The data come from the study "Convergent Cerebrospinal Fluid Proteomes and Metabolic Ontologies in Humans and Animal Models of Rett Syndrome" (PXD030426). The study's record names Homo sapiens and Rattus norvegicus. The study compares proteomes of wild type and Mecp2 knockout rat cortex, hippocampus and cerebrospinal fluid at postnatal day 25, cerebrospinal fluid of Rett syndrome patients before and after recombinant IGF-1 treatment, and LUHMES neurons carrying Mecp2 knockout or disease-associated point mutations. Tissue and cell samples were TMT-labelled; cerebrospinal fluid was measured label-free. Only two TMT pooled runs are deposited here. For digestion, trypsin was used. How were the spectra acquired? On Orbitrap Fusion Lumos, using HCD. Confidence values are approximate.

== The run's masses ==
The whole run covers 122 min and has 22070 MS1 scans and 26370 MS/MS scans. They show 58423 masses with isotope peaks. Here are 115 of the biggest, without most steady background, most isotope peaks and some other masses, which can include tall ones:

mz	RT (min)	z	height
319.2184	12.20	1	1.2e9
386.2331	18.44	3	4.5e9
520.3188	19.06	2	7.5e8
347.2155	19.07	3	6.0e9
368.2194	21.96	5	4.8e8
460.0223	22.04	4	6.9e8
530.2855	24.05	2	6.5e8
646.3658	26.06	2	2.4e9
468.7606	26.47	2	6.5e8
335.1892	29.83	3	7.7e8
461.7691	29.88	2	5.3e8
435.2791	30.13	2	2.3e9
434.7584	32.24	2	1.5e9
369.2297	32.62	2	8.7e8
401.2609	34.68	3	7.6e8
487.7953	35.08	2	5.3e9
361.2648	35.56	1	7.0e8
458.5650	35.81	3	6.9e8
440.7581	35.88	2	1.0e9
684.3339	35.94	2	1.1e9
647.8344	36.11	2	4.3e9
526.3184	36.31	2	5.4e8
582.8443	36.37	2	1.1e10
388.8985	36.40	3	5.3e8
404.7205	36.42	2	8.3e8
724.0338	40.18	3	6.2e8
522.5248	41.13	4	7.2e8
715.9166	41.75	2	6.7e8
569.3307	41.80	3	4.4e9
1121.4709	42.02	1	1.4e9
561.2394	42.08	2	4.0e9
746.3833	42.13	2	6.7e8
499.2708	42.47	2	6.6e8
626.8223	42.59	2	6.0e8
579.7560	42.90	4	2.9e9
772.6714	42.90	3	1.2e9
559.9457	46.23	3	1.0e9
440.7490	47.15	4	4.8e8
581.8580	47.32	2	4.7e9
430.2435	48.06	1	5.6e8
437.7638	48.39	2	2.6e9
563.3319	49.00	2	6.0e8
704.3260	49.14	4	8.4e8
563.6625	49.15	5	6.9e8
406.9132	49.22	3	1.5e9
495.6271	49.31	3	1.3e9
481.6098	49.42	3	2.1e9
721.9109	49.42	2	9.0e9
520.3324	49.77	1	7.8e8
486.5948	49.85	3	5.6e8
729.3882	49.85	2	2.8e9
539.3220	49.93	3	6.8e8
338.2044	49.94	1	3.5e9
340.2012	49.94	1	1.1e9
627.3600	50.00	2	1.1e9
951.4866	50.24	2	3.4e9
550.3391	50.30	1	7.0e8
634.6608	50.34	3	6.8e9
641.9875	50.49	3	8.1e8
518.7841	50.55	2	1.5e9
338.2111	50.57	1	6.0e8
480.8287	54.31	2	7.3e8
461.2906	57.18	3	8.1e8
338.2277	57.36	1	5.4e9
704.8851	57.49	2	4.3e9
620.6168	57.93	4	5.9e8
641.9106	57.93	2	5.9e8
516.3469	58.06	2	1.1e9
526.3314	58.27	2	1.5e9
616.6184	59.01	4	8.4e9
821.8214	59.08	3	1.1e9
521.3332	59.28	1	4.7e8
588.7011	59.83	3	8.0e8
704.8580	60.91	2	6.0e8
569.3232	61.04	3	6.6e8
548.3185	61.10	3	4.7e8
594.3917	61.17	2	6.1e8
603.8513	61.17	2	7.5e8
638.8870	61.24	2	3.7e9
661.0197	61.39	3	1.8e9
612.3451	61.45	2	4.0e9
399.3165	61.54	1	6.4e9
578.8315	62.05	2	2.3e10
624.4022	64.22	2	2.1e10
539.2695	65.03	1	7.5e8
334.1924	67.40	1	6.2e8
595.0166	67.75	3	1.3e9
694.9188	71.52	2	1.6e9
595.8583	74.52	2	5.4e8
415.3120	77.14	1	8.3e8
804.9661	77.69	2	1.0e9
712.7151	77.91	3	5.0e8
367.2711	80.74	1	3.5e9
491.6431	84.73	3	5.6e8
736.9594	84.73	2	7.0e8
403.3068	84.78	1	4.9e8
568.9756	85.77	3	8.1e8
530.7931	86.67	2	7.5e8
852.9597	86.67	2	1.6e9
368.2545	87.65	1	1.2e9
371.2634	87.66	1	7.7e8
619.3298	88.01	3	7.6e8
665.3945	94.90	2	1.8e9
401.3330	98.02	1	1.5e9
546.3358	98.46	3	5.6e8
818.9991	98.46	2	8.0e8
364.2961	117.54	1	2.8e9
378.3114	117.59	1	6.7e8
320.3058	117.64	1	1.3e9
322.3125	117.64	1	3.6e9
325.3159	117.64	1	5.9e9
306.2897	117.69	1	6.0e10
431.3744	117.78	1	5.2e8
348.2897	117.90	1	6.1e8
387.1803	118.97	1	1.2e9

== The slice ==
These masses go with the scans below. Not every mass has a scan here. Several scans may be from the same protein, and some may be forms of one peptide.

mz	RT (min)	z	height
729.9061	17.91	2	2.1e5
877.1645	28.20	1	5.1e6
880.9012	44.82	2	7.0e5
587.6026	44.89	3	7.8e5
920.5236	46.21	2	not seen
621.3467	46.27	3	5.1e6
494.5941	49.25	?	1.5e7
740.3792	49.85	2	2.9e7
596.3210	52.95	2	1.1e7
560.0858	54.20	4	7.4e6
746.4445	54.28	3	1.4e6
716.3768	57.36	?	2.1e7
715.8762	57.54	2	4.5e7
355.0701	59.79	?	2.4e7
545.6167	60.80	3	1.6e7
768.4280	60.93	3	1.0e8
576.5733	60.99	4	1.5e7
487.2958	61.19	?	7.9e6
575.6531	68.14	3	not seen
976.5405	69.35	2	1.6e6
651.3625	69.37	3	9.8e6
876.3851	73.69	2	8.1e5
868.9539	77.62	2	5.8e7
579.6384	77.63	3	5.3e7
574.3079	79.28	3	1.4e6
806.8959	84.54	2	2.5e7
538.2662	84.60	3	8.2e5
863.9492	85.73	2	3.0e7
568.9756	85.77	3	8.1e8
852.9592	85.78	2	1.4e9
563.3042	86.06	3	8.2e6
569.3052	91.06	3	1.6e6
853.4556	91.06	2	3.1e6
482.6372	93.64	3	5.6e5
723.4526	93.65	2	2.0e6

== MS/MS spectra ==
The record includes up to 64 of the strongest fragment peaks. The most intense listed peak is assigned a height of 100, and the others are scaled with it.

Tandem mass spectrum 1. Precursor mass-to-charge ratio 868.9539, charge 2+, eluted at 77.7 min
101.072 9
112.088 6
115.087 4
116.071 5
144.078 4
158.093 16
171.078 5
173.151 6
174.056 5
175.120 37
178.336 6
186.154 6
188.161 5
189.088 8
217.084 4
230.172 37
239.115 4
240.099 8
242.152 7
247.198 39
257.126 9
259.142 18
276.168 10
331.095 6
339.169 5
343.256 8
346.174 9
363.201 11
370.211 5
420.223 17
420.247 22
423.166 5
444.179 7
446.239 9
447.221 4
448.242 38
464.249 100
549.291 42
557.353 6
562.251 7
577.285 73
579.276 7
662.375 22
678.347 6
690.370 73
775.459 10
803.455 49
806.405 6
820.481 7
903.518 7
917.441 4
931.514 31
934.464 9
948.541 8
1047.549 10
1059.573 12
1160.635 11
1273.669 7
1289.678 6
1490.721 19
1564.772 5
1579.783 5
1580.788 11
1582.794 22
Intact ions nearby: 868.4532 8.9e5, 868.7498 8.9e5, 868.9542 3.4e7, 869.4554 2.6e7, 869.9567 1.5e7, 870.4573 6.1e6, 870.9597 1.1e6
Interpretation: [TMT6plex]-W[Dioxidation]ELLQQVDTSTR
Probability: 90%
Protein: Keratin, type II cytoskeletal 1 (KRT1, P04264, Homo sapiens) (or a close relative)
Identified fragments: {"y1": 175.12, "y2": 276.17, "y3": 363.20, "y4": 464.25, "y5": 579.28, "y6": 678.35, "y7": 806.41, "y8": 934.46, "y9": 1047.55, "y10": 1160.64, "y11": 1289.68, "b1": 448.24, "b2": 577.29, "b3": 690.37, "b4": 803.46, "b5": 931.51, "b6": 1059.57, "b8": 1273.67, "y1-NH3": 158.09, "y2-NH3": 259.14, "y3-NH3": 346.17, "y4-H2O": 446.24, "y4-NH3": 447.22, "y5-NH3": 562.25, "y8-NH3": 917.44, "a1": 420.25, "a2": 549.29, "a3": 662.38, "a4": 775.46, "a5": 903.52, "internal TS-H2O": 171.08, "internal TS": 189.09, "internal DT": 217.08, "internal LQ": 242.15, "internal QQ": 257.13, "internal LQQ": 370.21, "imm Q": 101.07, "imm R-NH3": 112.09, "tag ion": 230.17}

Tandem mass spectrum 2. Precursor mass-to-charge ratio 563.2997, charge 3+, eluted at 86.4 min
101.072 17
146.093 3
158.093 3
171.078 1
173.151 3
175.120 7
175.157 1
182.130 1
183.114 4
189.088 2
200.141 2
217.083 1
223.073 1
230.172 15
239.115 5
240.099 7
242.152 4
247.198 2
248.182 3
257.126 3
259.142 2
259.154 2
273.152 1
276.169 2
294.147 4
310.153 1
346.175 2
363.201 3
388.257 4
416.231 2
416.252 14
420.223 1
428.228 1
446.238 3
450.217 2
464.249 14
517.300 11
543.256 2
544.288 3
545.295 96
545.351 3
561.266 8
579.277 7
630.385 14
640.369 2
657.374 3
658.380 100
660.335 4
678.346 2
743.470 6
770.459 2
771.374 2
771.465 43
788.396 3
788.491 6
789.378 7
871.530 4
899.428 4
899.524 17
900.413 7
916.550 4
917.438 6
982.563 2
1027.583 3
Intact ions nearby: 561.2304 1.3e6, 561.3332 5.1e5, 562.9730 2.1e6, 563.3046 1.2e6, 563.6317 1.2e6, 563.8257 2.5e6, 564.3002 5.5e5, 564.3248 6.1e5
Relative to scan 1, this peptide measures about 49.02 Da lighter. Recurring here: scan 1's y1, y2, y3, y4, y5 and y6.
Interpretation: [TMT6plex]-WELLQQ[Ammonia-loss]VDTSTR
Probability: 70%
Also possible: something unlisted (30%)
Protein: Keratin, type II cytoskeletal 1 (KRT1, P04264, Homo sapiens) (or a close relative), if the peptide is right
Identified fragments: {"y1": 175.12, "y2": 276.17, "y3": 363.20, "y4": 464.25, "y5": 579.28, "y6": 678.35, "y7": 789.38, "y8": 917.44, "b1": 416.25, "b2": 545.30, "b3": 658.38, "b4": 771.47, "b5": 899.52, "y1-NH3": 158.09, "y2-NH3": 259.14, "y3-NH3": 346.18, "y4-H2O": 446.24, "y5-H2O": 561.27, "y6-H2O": 660.34, "y7-H2O": 771.37, "y8-H2O": 899.43, "y8-NH3": 900.41, "y8-H2O++": 450.22, "b3-H2O": 640.37, "a1": 388.26, "a2": 517.30, "a3": 630.39, "a4": 743.47, "a5": 871.53, "internal TS-H2O": 171.08, "internal TS": 189.09, "internal DT": 217.08, "internal QQ[Ammonia-loss]": 240.10, "internal LQ": 242.15, "imm Q": 101.07, "tag ion": 230.17}

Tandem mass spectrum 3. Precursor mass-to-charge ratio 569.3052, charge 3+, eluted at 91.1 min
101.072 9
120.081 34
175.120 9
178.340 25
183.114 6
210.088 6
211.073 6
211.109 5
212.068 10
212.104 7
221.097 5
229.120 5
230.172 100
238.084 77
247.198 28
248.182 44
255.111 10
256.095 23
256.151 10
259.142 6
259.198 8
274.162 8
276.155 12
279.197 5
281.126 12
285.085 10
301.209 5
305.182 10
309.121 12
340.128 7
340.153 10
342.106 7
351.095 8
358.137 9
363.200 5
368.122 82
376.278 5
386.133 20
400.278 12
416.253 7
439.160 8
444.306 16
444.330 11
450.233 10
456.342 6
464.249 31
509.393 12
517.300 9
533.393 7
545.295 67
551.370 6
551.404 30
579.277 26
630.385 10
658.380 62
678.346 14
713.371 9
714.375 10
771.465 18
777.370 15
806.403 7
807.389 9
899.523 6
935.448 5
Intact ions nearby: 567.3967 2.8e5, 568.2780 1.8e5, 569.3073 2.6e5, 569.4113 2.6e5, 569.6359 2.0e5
Against scan 1, this peptide measures about 31.00 Da lighter. Recurring here: that scan's y1, y3, y4, y5 and y6.
Interpretation: [TMT6plex]-WELLQQ[Deamidated]VDTSTR
Probability: 90%
Also possible: [TMT6plex]-WELLQQVDTSTR as its M+1 isotope (5%)
Protein: Keratin, type II cytoskeletal 1 (KRT1, P04264, Homo sapiens) (or a close relative)
Identified fragments (best match): {"y1": 175.12, "y3": 363.20, "y4": 464.25, "y5": 579.28, "y6": 678.35, "y7": 807.39, "y8": 935.45, "b1": 416.25, "b2": 545.30, "b3": 658.38, "b4": 771.47, "b5": 899.52, "y2-NH3": 259.14, "a2": 517.30, "a3": 630.39, "imm Q": 101.07, "tag ion": 230.17}

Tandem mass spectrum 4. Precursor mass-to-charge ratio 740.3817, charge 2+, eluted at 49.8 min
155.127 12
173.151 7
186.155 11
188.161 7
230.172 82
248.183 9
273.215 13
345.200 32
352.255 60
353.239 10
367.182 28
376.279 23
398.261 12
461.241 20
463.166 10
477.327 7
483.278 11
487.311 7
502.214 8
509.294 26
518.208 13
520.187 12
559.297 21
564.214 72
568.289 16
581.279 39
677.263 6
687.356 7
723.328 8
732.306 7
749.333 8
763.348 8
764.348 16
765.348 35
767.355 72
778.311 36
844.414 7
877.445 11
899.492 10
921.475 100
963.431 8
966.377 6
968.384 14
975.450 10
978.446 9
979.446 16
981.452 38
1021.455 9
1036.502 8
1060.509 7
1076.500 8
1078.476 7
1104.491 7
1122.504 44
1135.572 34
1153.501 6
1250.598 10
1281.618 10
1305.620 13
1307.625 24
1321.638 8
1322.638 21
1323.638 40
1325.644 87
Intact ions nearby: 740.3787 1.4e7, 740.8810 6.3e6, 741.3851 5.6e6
Interpretation: none found

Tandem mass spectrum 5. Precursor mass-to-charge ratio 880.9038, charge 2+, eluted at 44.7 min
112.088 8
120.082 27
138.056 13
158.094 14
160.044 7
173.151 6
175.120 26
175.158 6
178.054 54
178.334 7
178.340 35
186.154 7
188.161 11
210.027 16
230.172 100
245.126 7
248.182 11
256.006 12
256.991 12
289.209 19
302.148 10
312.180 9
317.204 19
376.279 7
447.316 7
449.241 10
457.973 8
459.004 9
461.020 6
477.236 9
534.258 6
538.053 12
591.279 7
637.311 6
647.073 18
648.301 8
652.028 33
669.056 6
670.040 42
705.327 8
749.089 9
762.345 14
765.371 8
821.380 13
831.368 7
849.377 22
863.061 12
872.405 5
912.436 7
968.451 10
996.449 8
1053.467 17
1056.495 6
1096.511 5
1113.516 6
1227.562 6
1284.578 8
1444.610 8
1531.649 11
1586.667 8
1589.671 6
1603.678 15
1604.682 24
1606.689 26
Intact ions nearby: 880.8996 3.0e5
Interpretation: [TMT6plex]-SC[Carbamidomethyl]GGGGGSFGAGGGFGSR
Probability: 99%
Protein: Keratin, type II cytoskeletal 1 (KRT1, P04264, Homo sapiens) (or a close relative)
Identified fragments: {"y1": 175.12, "y7": 637.31, "y9": 765.37, "y10": 912.44, "y12": 1056.50, "y13": 1113.52, "y15": 1227.56, "y16": 1284.58, "y17": 1444.61, "b1": 317.20, "b2": 477.24, "b3": 534.26, "b4": 591.28, "b5": 648.30, "b6": 705.33, "b7": 762.35, "b8": 849.38, "b9": 996.45, "b10": 1053.47, "y1-NH3": 158.09, "y2-NH3": 245.13, "y3-NH3": 302.15, "b8-H2O": 831.37, "a1": 289.21, "a2": 449.24, "a8": 821.38, "a9": 968.45, "imm R-NH3": 112.09, "imm F": 120.08, "tag ion": 230.17}

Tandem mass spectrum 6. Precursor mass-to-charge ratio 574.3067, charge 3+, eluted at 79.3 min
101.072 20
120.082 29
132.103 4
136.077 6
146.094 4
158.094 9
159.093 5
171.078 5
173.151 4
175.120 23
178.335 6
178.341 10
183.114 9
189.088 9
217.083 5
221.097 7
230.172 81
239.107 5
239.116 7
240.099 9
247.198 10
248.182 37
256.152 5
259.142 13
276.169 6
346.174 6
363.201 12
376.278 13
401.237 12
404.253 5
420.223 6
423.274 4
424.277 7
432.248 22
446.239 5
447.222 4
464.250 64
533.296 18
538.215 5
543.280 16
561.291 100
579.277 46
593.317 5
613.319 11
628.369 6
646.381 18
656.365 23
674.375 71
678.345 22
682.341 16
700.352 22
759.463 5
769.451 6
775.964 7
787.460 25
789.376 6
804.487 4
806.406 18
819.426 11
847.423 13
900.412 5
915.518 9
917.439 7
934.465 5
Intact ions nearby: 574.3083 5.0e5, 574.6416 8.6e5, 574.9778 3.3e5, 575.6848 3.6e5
Compared with scan 3, this peptide measures about 15.00 Da heavier. The peaks in common include scan 3's y1, y3, y4, y5 and y6.
Interpretation: [TMT6plex]-W[Oxidation]ELLQQVDTSTR
Probability: 90%
Protein: Keratin, type II cytoskeletal 1 (KRT1, P04264, Homo sapiens) (or a close relative)
Identified fragments: {"y1": 175.12, "y2": 276.17, "y3": 363.20, "y4": 464.25, "y5": 579.28, "y6": 678.35, "y7": 806.41, "y8": 934.47, "b1": 432.25, "b2": 561.29, "b3": 674.38, "b4": 787.46, "b5": 915.52, "y1-NH3": 158.09, "y2-NH3": 259.14, "y3-NH3": 346.17, "y4-H2O": 446.24, "y4-NH3": 447.22, "y7-NH3": 789.38, "y8-NH3": 917.44, "b2-H2O": 543.28, "b3-H2O": 656.37, "b4-H2O": 769.45, "a1": 404.25, "a2": 533.30, "a3": 646.38, "a4": 759.46, "internal TS-H2O": 171.08, "internal TS": 189.09, "internal DT": 217.08, "imm Q": 101.07, "imm W": 159.09, "tag ion": 230.17}

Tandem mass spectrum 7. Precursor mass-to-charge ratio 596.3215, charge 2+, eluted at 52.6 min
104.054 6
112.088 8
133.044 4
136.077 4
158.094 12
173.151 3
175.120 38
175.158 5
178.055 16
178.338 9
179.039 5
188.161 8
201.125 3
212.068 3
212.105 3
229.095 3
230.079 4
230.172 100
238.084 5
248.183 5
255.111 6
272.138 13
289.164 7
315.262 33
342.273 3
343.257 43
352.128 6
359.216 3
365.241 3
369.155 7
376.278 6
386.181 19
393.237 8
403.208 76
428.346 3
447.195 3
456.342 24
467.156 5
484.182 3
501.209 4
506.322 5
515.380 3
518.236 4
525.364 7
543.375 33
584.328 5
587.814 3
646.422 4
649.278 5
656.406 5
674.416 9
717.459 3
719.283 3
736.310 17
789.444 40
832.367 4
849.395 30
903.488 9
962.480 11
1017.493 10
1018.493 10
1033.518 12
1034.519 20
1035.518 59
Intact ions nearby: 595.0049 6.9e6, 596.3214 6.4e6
Interpretation: [TMT6plex]-ILSMDNNR
Probability: 99%
Protein: Keratin, type II cytoskeletal 1 (KRT1, P04264, Homo sapiens) (or a close relative)
Identified fragments: {"y1": 175.12, "y2": 289.16, "y3": 403.21, "y4": 518.24, "y5": 649.28, "y6": 736.31, "y7": 849.40, "b1": 343.26, "b2": 456.34, "b3": 543.38, "b4": 674.42, "b5": 789.44, "b6": 903.49, "y1-NH3": 158.09, "y2-NH3": 272.14, "y3-NH3": 386.18, "y4-NH3": 501.21, "y6-NH3": 719.28, "y7-NH3": 832.37, "b3-H2O": 525.36, "b4-H2O": 656.41, "a1": 315.26, "a2": 428.35, "a3": 515.38, "a4": 646.42, "precursor-NH3++": 587.81, "internal LS": 201.13, "internal NN": 229.10, "internal DN": 230.08, "internal LSMD": 447.20, "imm M": 104.05, "imm R-NH3": 112.09, "tag ion": 230.17}

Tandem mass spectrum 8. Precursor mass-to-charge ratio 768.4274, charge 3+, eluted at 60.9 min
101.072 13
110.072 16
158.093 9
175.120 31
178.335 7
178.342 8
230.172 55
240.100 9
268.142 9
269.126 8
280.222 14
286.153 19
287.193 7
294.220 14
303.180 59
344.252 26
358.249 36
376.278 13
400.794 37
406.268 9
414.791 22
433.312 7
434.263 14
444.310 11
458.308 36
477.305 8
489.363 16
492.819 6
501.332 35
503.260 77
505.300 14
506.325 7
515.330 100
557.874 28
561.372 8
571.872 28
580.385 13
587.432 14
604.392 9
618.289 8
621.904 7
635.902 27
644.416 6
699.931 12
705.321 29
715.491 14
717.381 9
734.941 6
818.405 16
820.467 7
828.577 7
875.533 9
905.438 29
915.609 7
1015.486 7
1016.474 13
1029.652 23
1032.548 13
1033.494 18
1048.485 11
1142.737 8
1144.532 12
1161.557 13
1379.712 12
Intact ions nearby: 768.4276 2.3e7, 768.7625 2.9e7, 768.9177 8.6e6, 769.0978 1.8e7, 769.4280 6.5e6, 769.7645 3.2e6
Interpretation: [TMT6plex]-K[TMT6plex]QISNLQQSISDAEQR
Probability: 99%
Protein: Keratin, type II cytoskeletal 1 (KRT1, P04264, Homo sapiens) (or a close relative)
Identified fragments: {"y1": 175.12, "y2": 303.18, "y4": 503.26, "y5": 618.29, "y6": 705.32, "y7": 818.41, "y8": 905.44, "y9": 1033.49, "y10": 1161.56, "b1": 587.43, "b1++": 294.22, "b2": 715.49, "b2++": 358.25, "b3": 828.58, "b3++": 414.79, "b4": 915.61, "b4++": 458.31, "b5": 1029.65, "b5++": 515.33, "b6": 1142.74, "b6++": 571.87, "b7++": 635.90, "b8++": 699.93, "y1-NH3": 158.09, "y2-NH3": 286.15, "y9-H2O": 1015.49, "y9-NH3": 1016.47, "y10-NH3": 1144.53, "b5-H2O++": 506.33, "b9-NH3++": 734.94, "imm Q": 101.07, "tag ion": 230.17}

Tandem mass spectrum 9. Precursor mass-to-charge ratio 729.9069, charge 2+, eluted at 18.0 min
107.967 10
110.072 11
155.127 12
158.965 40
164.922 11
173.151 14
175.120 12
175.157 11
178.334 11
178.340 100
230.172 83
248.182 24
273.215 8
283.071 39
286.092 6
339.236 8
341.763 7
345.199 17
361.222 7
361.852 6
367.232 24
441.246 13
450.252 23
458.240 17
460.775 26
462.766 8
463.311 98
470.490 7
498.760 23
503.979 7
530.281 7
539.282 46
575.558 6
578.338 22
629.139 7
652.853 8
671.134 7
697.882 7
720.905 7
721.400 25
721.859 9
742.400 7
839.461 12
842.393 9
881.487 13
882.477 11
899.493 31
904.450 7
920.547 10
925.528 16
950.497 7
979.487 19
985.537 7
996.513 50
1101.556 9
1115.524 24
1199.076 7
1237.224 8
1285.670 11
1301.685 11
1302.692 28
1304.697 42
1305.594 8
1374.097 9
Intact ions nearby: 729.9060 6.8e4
Interpretation: [TMT6plex]-HGDSVRN[Deamidated]SK[TMT6plex]
Probability: 95%
Protein: Keratin, type II cytoskeletal 1 (KRT1, P04264, Homo sapiens) (or a close relative)
Identified fragments: {"y2": 463.31, "y3": 578.34, "y6": 920.55, "y6++": 460.78, "b1": 367.23, "b3": 539.28, "b6": 881.49, "b6++": 441.25, "b7": 996.51, "b7++": 498.76, "b7-NH3": 979.49, "a1": 339.24, "precursor-H2O++": 720.91, "precursor-NH3++": 721.40, "internal DSVR": 458.24, "imm H": 110.07, "tag ion": 230.17}

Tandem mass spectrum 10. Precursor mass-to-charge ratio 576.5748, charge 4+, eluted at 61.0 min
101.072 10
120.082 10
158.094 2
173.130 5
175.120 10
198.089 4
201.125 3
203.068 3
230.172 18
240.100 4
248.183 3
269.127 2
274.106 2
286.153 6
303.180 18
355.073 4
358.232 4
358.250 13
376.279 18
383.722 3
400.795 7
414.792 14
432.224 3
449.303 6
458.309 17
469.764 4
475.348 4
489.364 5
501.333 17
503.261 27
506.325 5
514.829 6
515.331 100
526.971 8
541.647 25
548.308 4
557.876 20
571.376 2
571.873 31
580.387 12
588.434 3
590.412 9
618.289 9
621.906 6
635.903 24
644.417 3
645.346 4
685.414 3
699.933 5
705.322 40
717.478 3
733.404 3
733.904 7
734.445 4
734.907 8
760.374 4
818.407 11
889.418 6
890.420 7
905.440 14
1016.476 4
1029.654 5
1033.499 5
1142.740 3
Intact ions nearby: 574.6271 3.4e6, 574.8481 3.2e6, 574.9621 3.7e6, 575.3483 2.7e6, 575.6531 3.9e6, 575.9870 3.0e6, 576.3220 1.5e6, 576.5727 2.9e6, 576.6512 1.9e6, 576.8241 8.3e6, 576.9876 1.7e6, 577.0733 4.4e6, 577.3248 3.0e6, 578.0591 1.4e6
Same neutral mass as scan 8, in a different charge state and at about the same time. Shared peaks include that scan's y1, y2, y4, y5, y6, y7, y8 and y9.
Interpretation: [TMT6plex]-K[TMT6plex]QISNLQQSISDAEQR
Probability: 99%
Protein: Keratin, type II cytoskeletal 1 (KRT1, P04264, Homo sapiens) (or a close relative)
Identified fragments: {"y1": 175.12, "y2": 303.18, "y3": 432.22, "y4": 503.26, "y5": 618.29, "y6": 705.32, "y7": 818.41, "y8": 905.44, "y9": 1033.50, "b2++": 358.25, "b3++": 414.79, "b4++": 458.31, "b5": 1029.65, "b5++": 515.33, "b6": 1142.74, "b6++": 571.87, "b7++": 635.90, "b8++": 699.93, "y1-NH3": 158.09, "y2-NH3": 286.15, "y9-NH3": 1016.48, "b4-H2O++": 449.30, "b5-H2O++": 506.33, "b9-H2O++": 734.45, "internal IS-CO": 173.13, "internal IS": 201.13, "internal SD": 203.07, "internal SDA": 274.11, "imm Q": 101.07, "tag ion": 230.17}

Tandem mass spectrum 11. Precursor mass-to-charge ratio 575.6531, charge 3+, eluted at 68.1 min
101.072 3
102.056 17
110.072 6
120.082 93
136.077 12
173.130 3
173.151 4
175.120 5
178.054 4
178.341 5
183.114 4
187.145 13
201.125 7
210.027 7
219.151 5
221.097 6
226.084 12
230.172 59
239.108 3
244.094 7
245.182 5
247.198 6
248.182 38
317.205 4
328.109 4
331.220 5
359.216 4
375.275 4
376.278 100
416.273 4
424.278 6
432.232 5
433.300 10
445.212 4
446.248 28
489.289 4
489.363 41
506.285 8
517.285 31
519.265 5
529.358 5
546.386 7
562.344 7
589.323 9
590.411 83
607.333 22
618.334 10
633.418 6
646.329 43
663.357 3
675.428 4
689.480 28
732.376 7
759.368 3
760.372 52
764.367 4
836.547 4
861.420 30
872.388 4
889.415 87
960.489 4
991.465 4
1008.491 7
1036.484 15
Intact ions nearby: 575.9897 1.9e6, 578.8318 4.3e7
Interpretation: [TMT6plex]-TN[Deamidated]AENEFVTIK[TMT6plex]
Probability: 99%
Protein: Keratin, type II cytoskeletal 1 (KRT1, P04264, Homo sapiens) (or a close relative)
Identified fragments: {"y1": 376.28, "y2": 489.36, "y2++": 245.18, "y3": 590.41, "y4": 689.48, "y5": 836.55, "b1": 331.22, "b2": 446.25, "b3": 517.29, "b4": 646.33, "b5": 760.37, "b6": 889.42, "b7": 1036.48, "b6-NH3": 872.39, "a3": 489.29, "a4": 618.33, "a5": 732.38, "a6": 861.42, "a7": 1008.49, "internal VT-CO": 173.13, "internal VT-H2O": 183.11, "internal VT": 201.13, "internal EN-H2O": 226.08, "internal EN": 244.09, "imm E": 102.06, "imm F": 120.08, "tag ion": 230.17}

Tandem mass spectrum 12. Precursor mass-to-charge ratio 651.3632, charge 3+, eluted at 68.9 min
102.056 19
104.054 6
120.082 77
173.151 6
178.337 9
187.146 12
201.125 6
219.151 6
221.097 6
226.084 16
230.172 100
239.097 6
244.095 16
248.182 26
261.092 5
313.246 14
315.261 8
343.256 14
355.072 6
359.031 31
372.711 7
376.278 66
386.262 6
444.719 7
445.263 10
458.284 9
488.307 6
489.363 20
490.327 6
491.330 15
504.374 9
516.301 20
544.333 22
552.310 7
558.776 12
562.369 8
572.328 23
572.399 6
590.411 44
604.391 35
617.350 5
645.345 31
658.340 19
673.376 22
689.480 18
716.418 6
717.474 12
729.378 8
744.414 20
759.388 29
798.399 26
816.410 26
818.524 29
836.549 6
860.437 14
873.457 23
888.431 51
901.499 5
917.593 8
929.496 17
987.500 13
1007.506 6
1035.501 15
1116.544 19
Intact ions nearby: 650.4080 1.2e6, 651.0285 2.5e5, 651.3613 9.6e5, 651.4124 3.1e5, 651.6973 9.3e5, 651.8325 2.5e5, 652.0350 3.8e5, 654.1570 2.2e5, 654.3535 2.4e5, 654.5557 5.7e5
Interpretation: [TMT6plex]-TNAENEFVTIK[Succinyl]K[TMT6plex]
Probability: 90%
Protein: Keratin, type II cytoskeletal 1 (KRT1, P04264, Homo sapiens) (or a close relative)
Identified fragments: {"y1": 376.28, "y2": 604.39, "y3": 717.47, "y4": 818.52, "y5": 917.59, "b2": 445.26, "b3": 516.30, "b4": 645.35, "b5": 759.39, "b6": 888.43, "b7": 1035.50, "a3": 488.31, "a4": 617.35, "a6": 860.44, "a7": 1007.51, "imm E": 102.06, "imm F": 120.08, "tag ion": 230.17}

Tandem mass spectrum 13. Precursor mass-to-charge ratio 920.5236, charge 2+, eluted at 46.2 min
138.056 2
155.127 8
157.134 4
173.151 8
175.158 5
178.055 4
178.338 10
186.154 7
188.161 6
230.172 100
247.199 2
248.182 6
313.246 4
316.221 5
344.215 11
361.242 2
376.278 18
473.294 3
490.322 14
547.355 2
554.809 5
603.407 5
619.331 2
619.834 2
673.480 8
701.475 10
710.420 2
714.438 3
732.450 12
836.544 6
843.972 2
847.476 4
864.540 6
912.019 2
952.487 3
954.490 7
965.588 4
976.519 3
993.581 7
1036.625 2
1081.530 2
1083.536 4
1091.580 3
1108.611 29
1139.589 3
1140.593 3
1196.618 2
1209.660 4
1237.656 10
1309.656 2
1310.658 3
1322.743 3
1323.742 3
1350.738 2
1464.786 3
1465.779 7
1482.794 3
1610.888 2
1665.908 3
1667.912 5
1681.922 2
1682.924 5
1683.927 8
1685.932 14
Interpretation: [TMT6plex]-NK[TMT6plex]YEDEINK[TMT6plex]
Probability: 99%
Protein: Keratin, type II cytoskeletal 1 (KRT1, P04264, Homo sapiens) (or a close relative)
Identified fragments: {"y1": 376.28, "y2": 490.32, "y3": 603.41, "y4": 732.45, "y5": 847.48, "y6": 976.52, "y7": 1139.59, "b1": 344.22, "b2": 701.48, "b3": 864.54, "b4": 993.58, "b5": 1108.61, "b5++": 554.81, "b6": 1237.66, "b6++": 619.33, "b7": 1350.74, "b8": 1464.79, "y2-NH3": 473.29, "y4-H2O": 714.44, "b5-NH3": 1091.58, "a1": 316.22, "a2": 673.48, "a3": 836.54, "a4": 965.59, "a6": 1209.66, "a7": 1322.74, "precursor-NH3++": 912.02, "tag ion": 230.17, "b6++ isotope": 619.83, "y7 isotope": 1140.59, "a7 isotope": 1323.74}

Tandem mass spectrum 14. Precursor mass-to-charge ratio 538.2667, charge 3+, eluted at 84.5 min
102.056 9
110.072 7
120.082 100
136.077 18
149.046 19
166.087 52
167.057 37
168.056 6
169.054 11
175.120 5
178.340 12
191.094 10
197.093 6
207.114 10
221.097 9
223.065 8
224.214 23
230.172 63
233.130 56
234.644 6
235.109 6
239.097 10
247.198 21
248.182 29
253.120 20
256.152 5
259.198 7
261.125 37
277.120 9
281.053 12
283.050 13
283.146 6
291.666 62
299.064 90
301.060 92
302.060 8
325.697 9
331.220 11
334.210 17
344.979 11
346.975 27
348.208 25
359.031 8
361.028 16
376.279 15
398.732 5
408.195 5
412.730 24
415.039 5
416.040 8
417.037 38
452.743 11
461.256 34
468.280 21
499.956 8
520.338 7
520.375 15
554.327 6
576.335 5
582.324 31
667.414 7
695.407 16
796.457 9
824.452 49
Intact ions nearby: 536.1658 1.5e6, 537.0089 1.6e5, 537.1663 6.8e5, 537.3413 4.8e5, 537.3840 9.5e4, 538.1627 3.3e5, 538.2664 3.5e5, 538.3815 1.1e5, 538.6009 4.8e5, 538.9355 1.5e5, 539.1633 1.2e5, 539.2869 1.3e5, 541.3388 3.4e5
Interpretation: [TMT6plex]-THNLEPYFESF
Probability: 99%
Protein: Keratin, type II cytoskeletal 1 (KRT1, P04264, Homo sapiens) (or a close relative)
Identified fragments: {"y1": 166.09, "y2": 253.12, "b1": 331.22, "b2": 468.28, "b2++": 234.64, "b3": 582.32, "b3++": 291.67, "b4": 695.41, "b4++": 348.21, "b5": 824.45, "b5++": 412.73, "b6++": 461.26, "y2-H2O": 235.11, "b6-NH3++": 452.74, "a3": 554.33, "a4": 667.41, "a5": 796.46, "internal PYF": 408.20, "imm E": 102.06, "imm H": 110.07, "imm F": 120.08, "imm Y": 136.08, "tag ion": 230.17}

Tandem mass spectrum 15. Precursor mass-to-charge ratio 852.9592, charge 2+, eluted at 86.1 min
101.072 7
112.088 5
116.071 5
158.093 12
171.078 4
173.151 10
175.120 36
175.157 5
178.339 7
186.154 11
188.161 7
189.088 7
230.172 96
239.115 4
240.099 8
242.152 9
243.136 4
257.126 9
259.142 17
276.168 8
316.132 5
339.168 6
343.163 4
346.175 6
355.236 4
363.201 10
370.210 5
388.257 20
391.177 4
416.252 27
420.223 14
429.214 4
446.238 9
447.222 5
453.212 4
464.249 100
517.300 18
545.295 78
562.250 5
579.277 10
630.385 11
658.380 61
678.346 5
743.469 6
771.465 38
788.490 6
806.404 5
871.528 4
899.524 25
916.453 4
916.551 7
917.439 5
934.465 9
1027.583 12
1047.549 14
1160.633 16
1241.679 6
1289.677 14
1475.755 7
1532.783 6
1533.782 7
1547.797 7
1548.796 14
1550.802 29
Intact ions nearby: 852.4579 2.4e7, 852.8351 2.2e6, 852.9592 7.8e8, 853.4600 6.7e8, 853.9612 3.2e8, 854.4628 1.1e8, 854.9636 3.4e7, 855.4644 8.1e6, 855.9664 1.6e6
Compared with scan 3, the neutral mass is about 0.99 Da lighter. Recurring here: scan 3's b3, b4, b5, y1, y3, y4, y5 and y6. Moved by the same mass: that scan's y7 to 806.40, y8 to 934.47.
Interpretation: [TMT6plex]-WELLQQVDTSTR
Probability: 99%
Protein: Keratin, type II cytoskeletal 1 (KRT1, P04264, Homo sapiens) (or a close relative)
Identified fragments: {"y1": 175.12, "y2": 276.17, "y3": 363.20, "y4": 464.25, "y5": 579.28, "y6": 678.35, "y7": 806.40, "y8": 934.47, "y9": 1047.55, "y10": 1160.63, "y11": 1289.68, "b1": 416.25, "b2": 545.30, "b3": 658.38, "b4": 771.47, "b5": 899.52, "b6": 1027.58, "b8": 1241.68, "y1-NH3": 158.09, "y2-NH3": 259.14, "y3-NH3": 346.18, "y4-H2O": 446.24, "y4-NH3": 447.22, "y5-NH3": 562.25, "y8-H2O": 916.45, "y8-NH3": 917.44, "a1": 388.26, "a2": 517.30, "a3": 630.39, "a4": 743.47, "a5": 871.53, "internal TS-H2O": 171.08, "internal TS": 189.09, "internal LQ": 242.15, "internal EL": 243.14, "internal QQ": 257.13, "internal QVD": 343.16, "internal LLQ": 355.24, "internal LQQ": 370.21, "imm Q": 101.07, "imm R-NH3": 112.09, "tag ion": 230.17}

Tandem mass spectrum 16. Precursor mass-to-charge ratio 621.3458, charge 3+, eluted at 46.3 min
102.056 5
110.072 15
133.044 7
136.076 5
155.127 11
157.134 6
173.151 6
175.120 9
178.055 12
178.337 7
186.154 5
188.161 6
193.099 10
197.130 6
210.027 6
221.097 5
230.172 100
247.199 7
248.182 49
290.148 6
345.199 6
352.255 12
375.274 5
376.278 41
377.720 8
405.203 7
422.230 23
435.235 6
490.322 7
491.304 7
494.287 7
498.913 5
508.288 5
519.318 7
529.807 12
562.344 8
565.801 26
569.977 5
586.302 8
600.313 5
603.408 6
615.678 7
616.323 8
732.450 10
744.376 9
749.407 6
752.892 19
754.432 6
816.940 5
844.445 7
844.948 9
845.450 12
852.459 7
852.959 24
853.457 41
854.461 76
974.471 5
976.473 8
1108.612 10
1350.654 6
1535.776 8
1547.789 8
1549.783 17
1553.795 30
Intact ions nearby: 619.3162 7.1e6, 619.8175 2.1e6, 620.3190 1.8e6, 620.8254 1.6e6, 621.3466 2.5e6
Interpretation: [TMT6plex]-NK[TMT6plex]YEDEINK[TMT6plex] and a sodium ion in place of a proton (+21.982 Da), position not fixed by the fragments
Probability: 40%
Also possible: something unlisted (60%)
Protein: Keratin, type II cytoskeletal 1 (KRT1, P04264, Homo sapiens) (or a close relative), if the peptide is right
Identified fragments: {"y1": 376.28, "y2": 490.32, "y3": 603.41, "y4": 754.43, "y4++": 377.72, "y5++": 435.24, "b5": 1108.61, "precursor-NH3+++": 615.68, "imm E": 102.06, "imm Y": 136.08, "tag ion": 230.17}

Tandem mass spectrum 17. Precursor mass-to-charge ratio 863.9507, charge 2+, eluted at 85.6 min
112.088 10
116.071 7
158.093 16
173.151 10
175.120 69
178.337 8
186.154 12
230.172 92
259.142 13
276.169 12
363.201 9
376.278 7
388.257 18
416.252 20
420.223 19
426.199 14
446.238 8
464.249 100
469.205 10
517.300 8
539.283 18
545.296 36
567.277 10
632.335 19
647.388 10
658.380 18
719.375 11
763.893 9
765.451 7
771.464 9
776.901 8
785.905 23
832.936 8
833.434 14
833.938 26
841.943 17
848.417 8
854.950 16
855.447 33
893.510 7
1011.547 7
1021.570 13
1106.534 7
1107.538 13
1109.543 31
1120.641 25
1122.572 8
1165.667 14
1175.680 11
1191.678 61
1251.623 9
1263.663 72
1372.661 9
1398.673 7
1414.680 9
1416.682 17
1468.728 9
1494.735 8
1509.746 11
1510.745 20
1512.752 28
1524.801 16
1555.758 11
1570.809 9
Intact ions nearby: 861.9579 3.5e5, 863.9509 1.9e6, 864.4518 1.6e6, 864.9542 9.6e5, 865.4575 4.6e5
Relative to scan 15, the neutral mass is about 21.98 Da heavier. The peaks in common include that scan's b1, b2, b3, b4, y1, y2, y3 and y4. Moved by the same mass: that scan's b8 to 1263.66.
Interpretation: [TMT6plex]-WELLQQVDTSTR with a sodium ion in place of a proton (+21.982 Da) (unlocalised)
Probability: 90%
Protein: Keratin, type II cytoskeletal 1 (KRT1, P04264, Homo sapiens) (or a close relative)
Identified fragments: {"y1": 175.12, "y2": 276.17, "y3": 363.20, "y4": 464.25, "b1": 416.25, "b2": 545.30, "b3": 658.38, "b4": 771.46, "b8": 1263.66, "y1-NH3": 158.09, "y2-NH3": 259.14, "y4-H2O": 446.24, "a1": 388.26, "a2": 517.30, "precursor-H2O++": 854.95, "precursor-NH3++": 855.45, "imm R-NH3": 112.09, "tag ion": 230.17}

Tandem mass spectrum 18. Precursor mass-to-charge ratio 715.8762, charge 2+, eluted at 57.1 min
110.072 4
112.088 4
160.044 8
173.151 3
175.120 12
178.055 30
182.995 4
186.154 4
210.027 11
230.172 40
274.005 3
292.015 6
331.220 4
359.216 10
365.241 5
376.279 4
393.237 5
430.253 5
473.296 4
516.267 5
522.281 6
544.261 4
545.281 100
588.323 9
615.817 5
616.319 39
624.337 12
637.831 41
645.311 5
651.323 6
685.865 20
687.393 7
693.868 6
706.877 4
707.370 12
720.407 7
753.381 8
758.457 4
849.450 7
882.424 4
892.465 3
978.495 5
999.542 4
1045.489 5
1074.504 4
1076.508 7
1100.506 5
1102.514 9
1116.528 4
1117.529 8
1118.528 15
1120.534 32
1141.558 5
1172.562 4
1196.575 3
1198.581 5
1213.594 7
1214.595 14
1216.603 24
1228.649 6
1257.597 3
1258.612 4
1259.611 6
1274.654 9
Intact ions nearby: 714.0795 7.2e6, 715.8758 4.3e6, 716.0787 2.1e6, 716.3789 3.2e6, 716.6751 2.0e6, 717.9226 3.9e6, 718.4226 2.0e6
Interpretation: unknown

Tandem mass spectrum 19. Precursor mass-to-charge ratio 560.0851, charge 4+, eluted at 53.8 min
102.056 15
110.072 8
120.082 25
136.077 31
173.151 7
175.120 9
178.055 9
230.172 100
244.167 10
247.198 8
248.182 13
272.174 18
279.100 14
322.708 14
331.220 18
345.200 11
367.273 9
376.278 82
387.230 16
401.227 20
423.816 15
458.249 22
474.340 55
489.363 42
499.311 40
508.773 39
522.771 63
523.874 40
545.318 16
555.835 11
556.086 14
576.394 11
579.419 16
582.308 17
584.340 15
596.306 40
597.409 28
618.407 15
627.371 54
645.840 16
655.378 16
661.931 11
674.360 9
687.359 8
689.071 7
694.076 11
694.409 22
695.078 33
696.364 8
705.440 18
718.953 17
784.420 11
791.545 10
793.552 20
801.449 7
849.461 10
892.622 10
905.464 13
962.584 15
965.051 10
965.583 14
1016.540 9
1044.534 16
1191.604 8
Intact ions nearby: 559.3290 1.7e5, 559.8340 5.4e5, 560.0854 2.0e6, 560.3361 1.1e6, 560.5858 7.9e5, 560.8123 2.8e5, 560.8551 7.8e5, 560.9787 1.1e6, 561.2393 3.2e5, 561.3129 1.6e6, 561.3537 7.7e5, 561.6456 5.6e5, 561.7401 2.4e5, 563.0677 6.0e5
Interpretation: [TMT6plex]-RTNAENEFVTIK[TMT6plex]K[TMT6plex]
Probability: 98%
Protein: Keratin, type II cytoskeletal 1 (KRT1, P04264, Homo sapiens) (or a close relative)
Identified fragments: {"y1": 376.28, "y2++": 367.27, "y3++": 423.82, "y4++": 474.34, "y5++": 523.87, "y6++": 597.41, "y7++": 661.93, "y8++": 718.95, "y11+++": 584.34, "b2++": 244.17, "b5": 801.45, "b5++": 401.23, "b6++": 458.25, "b7": 1044.53, "b7++": 522.77, "b8": 1191.60, "b8++": 596.31, "b9++": 645.84, "b10++": 696.36, "b4-NH3": 655.38, "b5-NH3": 784.42, "b10-H2O++": 687.36, "a7": 1016.54, "precursor-NH3++++": 555.84, "imm E": 102.06, "imm F": 120.08, "tag ion": 230.17, "precursor-NH3++++ isotope": 556.09}

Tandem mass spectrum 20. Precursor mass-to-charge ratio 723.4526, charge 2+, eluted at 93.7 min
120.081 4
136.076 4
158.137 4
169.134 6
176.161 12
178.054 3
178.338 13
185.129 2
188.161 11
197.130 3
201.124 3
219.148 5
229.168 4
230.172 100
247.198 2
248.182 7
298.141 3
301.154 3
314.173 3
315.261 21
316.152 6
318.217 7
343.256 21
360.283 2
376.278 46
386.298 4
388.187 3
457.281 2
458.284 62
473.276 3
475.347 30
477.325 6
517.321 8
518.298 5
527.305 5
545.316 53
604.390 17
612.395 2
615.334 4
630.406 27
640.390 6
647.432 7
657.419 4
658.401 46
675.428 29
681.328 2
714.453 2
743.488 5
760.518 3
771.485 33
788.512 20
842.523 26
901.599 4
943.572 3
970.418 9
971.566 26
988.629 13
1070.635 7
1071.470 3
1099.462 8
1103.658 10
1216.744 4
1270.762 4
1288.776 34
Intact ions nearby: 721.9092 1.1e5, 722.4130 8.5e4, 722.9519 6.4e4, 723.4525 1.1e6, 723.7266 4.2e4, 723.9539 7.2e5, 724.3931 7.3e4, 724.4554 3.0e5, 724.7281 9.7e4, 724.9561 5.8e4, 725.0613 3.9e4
Interpretation: [TMT6plex]-LDSIIAEVK[TMT6plex]
Probability: 99%
Protein: Keratin, type II cytoskeletal 1 (KRT1, P04264, Homo sapiens) (or a close relative)
Identified fragments: {"y1": 376.28, "y2": 475.35, "y3": 604.39, "y4": 675.43, "y5": 788.51, "y6": 901.60, "y7": 988.63, "y8": 1103.66, "b1": 343.26, "b2": 458.28, "b3": 545.32, "b4": 658.40, "b5": 771.49, "b6": 842.52, "b7": 971.57, "b8": 1070.64, "y4-H2O": 657.42, "b3-H2O": 527.31, "b4-H2O": 640.39, "a1": 315.26, "a3": 517.32, "a4": 630.41, "a5": 743.49, "a7": 943.57, "precursor-H2O++": 714.45, "internal IA": 185.13, "internal SI": 201.12, "internal DSI-H2O": 298.14, "internal IAE": 314.17, "internal DSI": 316.15, "tag ion": 230.17}

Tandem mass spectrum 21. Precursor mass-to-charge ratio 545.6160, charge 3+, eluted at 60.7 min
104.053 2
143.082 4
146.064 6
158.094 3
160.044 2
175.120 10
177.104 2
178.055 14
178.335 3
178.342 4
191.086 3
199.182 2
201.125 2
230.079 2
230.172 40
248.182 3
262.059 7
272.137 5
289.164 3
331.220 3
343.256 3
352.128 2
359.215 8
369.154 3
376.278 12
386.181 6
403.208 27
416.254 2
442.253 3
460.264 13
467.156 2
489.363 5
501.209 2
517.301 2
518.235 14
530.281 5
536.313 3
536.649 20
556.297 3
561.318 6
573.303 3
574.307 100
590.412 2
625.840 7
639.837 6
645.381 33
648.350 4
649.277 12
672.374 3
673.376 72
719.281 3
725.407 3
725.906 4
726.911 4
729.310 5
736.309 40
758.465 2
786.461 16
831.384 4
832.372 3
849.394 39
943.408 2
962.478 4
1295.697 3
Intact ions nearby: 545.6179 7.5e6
Relative to scan 7, this peptide measures about 443.20 Da heavier. Recurring here: scan 7's y1, y2, y3, y4, y5, y6 and y7. Moved by the same mass: scan 7's b1 to 786.46 (b5 here).
Interpretation: [TMT6plex]-ETNVILSMDNNR
Probability: 99%
Protein: Keratin, type II cytoskeletal 1 (KRT1, P04264, Homo sapiens) (or a close relative)
Identified fragments: {"y1": 175.12, "y2": 289.16, "y3": 403.21, "y4": 518.24, "y5": 649.28, "y6": 736.31, "y7": 849.39, "y8": 962.48, "b1": 359.22, "b2": 460.26, "b3": 574.31, "b4": 673.38, "b5": 786.46, "y1-NH3": 158.09, "y2-NH3": 272.14, "y3-NH3": 386.18, "y4-NH3": 501.21, "y6-NH3": 719.28, "y7-H2O": 831.38, "y7-NH3": 832.37, "b2-H2O": 442.25, "b3-H2O": 556.30, "a1": 331.22, "a4": 645.38, "a5": 758.47, "internal LS": 201.13, "internal DN": 230.08, "imm M": 104.05, "tag ion": 230.17}

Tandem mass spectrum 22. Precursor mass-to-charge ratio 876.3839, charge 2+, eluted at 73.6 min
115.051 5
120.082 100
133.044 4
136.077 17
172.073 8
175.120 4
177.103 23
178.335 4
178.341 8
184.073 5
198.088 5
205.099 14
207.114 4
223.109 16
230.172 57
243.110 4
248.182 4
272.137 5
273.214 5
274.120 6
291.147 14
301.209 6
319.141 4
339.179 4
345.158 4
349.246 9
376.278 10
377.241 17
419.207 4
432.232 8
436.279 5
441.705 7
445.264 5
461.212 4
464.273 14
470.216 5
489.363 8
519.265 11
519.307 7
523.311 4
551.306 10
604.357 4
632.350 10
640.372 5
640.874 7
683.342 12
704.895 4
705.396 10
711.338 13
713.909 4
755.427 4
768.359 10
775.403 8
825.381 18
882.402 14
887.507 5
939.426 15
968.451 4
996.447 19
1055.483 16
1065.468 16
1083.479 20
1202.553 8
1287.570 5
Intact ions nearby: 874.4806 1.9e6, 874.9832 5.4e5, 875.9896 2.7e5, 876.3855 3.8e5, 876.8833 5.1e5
Interpretation: [TMT6plex]-FSSC[Carbamidomethyl]GGGGGSFGAGGGFG
Probability: 99%
Protein: Keratin, type II cytoskeletal 1 (KRT1, P04264, Homo sapiens) (or a close relative)
Identified fragments: {"y2": 223.11, "b1": 377.24, "b2": 464.27, "b3": 551.31, "b4": 711.34, "b5": 768.36, "b6": 825.38, "b7": 882.40, "b8": 939.43, "b9": 996.45, "b10": 1083.48, "b12": 1287.57, "y2-H2O": 205.10, "y4-H2O": 319.14, "b10-H2O": 1065.47, "a1": 349.25, "a2": 436.28, "a3": 523.31, "a4": 683.34, "a9": 968.45, "a10": 1055.48, "internal GG": 115.05, "internal GGG": 172.07, "internal GAGG": 243.11, "imm F": 120.08, "imm C(cam)": 133.04, "tag ion": 230.17}

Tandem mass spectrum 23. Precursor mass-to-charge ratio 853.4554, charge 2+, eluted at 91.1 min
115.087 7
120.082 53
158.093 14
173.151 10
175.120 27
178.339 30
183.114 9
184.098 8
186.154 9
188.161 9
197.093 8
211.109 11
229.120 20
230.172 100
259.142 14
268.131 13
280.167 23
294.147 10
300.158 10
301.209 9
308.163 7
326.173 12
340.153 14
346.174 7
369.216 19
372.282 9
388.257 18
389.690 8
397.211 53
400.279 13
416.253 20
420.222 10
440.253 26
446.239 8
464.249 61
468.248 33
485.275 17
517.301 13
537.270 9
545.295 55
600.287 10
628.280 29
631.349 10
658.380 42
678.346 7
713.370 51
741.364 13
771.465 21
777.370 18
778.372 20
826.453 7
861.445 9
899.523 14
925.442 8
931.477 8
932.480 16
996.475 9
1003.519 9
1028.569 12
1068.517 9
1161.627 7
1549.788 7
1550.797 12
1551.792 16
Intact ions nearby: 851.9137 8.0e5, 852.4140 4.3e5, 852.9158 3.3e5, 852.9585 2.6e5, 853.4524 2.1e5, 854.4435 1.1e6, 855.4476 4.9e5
Same neutral mass as scan 3, at another charge and at about the same time. The peaks in common include that scan's b1, b2, b3, b4, b5, y1, y4 and y6.
Interpretation: [TMT6plex]-WELLQQ[Deamidated]VDTSTR
Probability: 95%
Protein: Keratin, type II cytoskeletal 1 (KRT1, P04264, Homo sapiens) (or a close relative)
Identified fragments: {"y1": 175.12, "y4": 464.25, "y6": 678.35, "y10": 1161.63, "b1": 416.25, "b2": 545.30, "b3": 658.38, "b4": 771.47, "b5": 899.52, "b6": 1028.57, "y1-NH3": 158.09, "y2-NH3": 259.14, "y3-NH3": 346.17, "y4-H2O": 446.24, "a1": 388.26, "a2": 517.30, "tag ion": 230.17}

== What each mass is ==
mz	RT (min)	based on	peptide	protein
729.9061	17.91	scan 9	[TMT6plex]-HGDSVRN[Deamidated]SK[TMT6plex]	KRT1 (or a close relative)
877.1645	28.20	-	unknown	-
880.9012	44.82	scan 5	[TMT6plex]-SC[Carbamidomethyl]GGGGGSFGAGGGFGSR	KRT1 (or a close relative)
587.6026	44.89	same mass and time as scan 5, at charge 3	[TMT6plex]-SC[Carbamidomethyl]GGGGGSFGAGGGFGSR	KRT1 (or a close relative)
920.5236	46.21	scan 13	[TMT6plex]-NK[TMT6plex]YEDEINK[TMT6plex]	KRT1 (or a close relative)
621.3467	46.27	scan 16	[TMT6plex]-NK[TMT6plex]YEDEINK[TMT6plex] with a sodium ion in place of a proton (+21.982 Da) (unlocalised) (only a guess)	KRT1 (or a close relative), if the peptide is right
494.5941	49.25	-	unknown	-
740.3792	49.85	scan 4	unknown	-
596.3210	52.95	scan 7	[TMT6plex]-ILSMDNNR	KRT1 (or a close relative)
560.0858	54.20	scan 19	[TMT6plex]-RTNAENEFVTIK[TMT6plex]K[TMT6plex]	KRT1 (or a close relative)
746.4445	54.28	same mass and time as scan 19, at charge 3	[TMT6plex]-RTNAENEFVTIK[TMT6plex]K[TMT6plex]	KRT1 (or a close relative)
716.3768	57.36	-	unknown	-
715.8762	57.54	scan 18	unknown	-
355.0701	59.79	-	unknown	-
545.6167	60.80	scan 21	[TMT6plex]-ETNVILSMDNNR	KRT1 (or a close relative)
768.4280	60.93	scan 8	[TMT6plex]-K[TMT6plex]QISNLQQSISDAEQR	KRT1 (or a close relative)
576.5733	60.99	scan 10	[TMT6plex]-K[TMT6plex]QISNLQQSISDAEQR	KRT1 (or a close relative)
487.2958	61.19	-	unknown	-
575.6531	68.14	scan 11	[TMT6plex]-TN[Deamidated]AENEFVTIK[TMT6plex]	KRT1 (or a close relative)
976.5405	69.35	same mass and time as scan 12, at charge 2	[TMT6plex]-TNAENEFVTIK[Succinyl]K[TMT6plex]	KRT1 (or a close relative)
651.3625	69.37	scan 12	[TMT6plex]-TNAENEFVTIK[Succinyl]K[TMT6plex]	KRT1 (or a close relative)
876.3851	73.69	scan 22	[TMT6plex]-FSSC[Carbamidomethyl]GGGGGSFGAGGGFG	KRT1 (or a close relative)
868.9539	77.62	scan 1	[TMT6plex]-W[Dioxidation]ELLQQVDTSTR	KRT1 (or a close relative)
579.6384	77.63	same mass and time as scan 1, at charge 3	[TMT6plex]-W[Dioxidation]ELLQQVDTSTR	KRT1 (or a close relative)
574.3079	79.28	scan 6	[TMT6plex]-W[Oxidation]ELLQQVDTSTR	KRT1 (or a close relative)
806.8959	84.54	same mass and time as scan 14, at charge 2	[TMT6plex]-THNLEPYFESF	KRT1 (or a close relative)
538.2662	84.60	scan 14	[TMT6plex]-THNLEPYFESF	KRT1 (or a close relative)
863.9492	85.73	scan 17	[TMT6plex]-WELLQQVDTSTR, carrying a sodium ion in place of a proton (+21.982 Da) at an undetermined site	KRT1 (or a close relative)
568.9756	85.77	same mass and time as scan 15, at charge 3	[TMT6plex]-WELLQQVDTSTR	KRT1 (or a close relative)
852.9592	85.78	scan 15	[TMT6plex]-WELLQQVDTSTR	KRT1 (or a close relative)
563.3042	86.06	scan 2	[TMT6plex]-WELLQQ[Ammonia-loss]VDTSTR (uncertain)	KRT1 (or a close relative), if the peptide is right
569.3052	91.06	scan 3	[TMT6plex]-WELLQQ[Deamidated]VDTSTR	KRT1 (or a close relative)
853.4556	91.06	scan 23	[TMT6plex]-WELLQQ[Deamidated]VDTSTR	KRT1 (or a close relative)
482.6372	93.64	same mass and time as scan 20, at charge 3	[TMT6plex]-LDSIIAEVK[TMT6plex]	KRT1 (or a close relative)
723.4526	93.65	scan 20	[TMT6plex]-LDSIIAEVK[TMT6plex]	KRT1 (or a close relative)

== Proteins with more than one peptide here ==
- Scans 1, 3, 5, 6, 7, 8, 9, 10, 11, 12, 13, 14, 15, 17, 19, 20, 21, 22 and 23: 13 peptides of Keratin, type II cytoskeletal 1 (KRT1, P04264, Homo sapiens). These scans cover residues 46-65, 212-234, 268-289, 332-343, 347-355, 387-395 and 417-432 of its 644 residues. 3 of the peptides could also come from a close relative. Scans 2 and 16 may belong here too.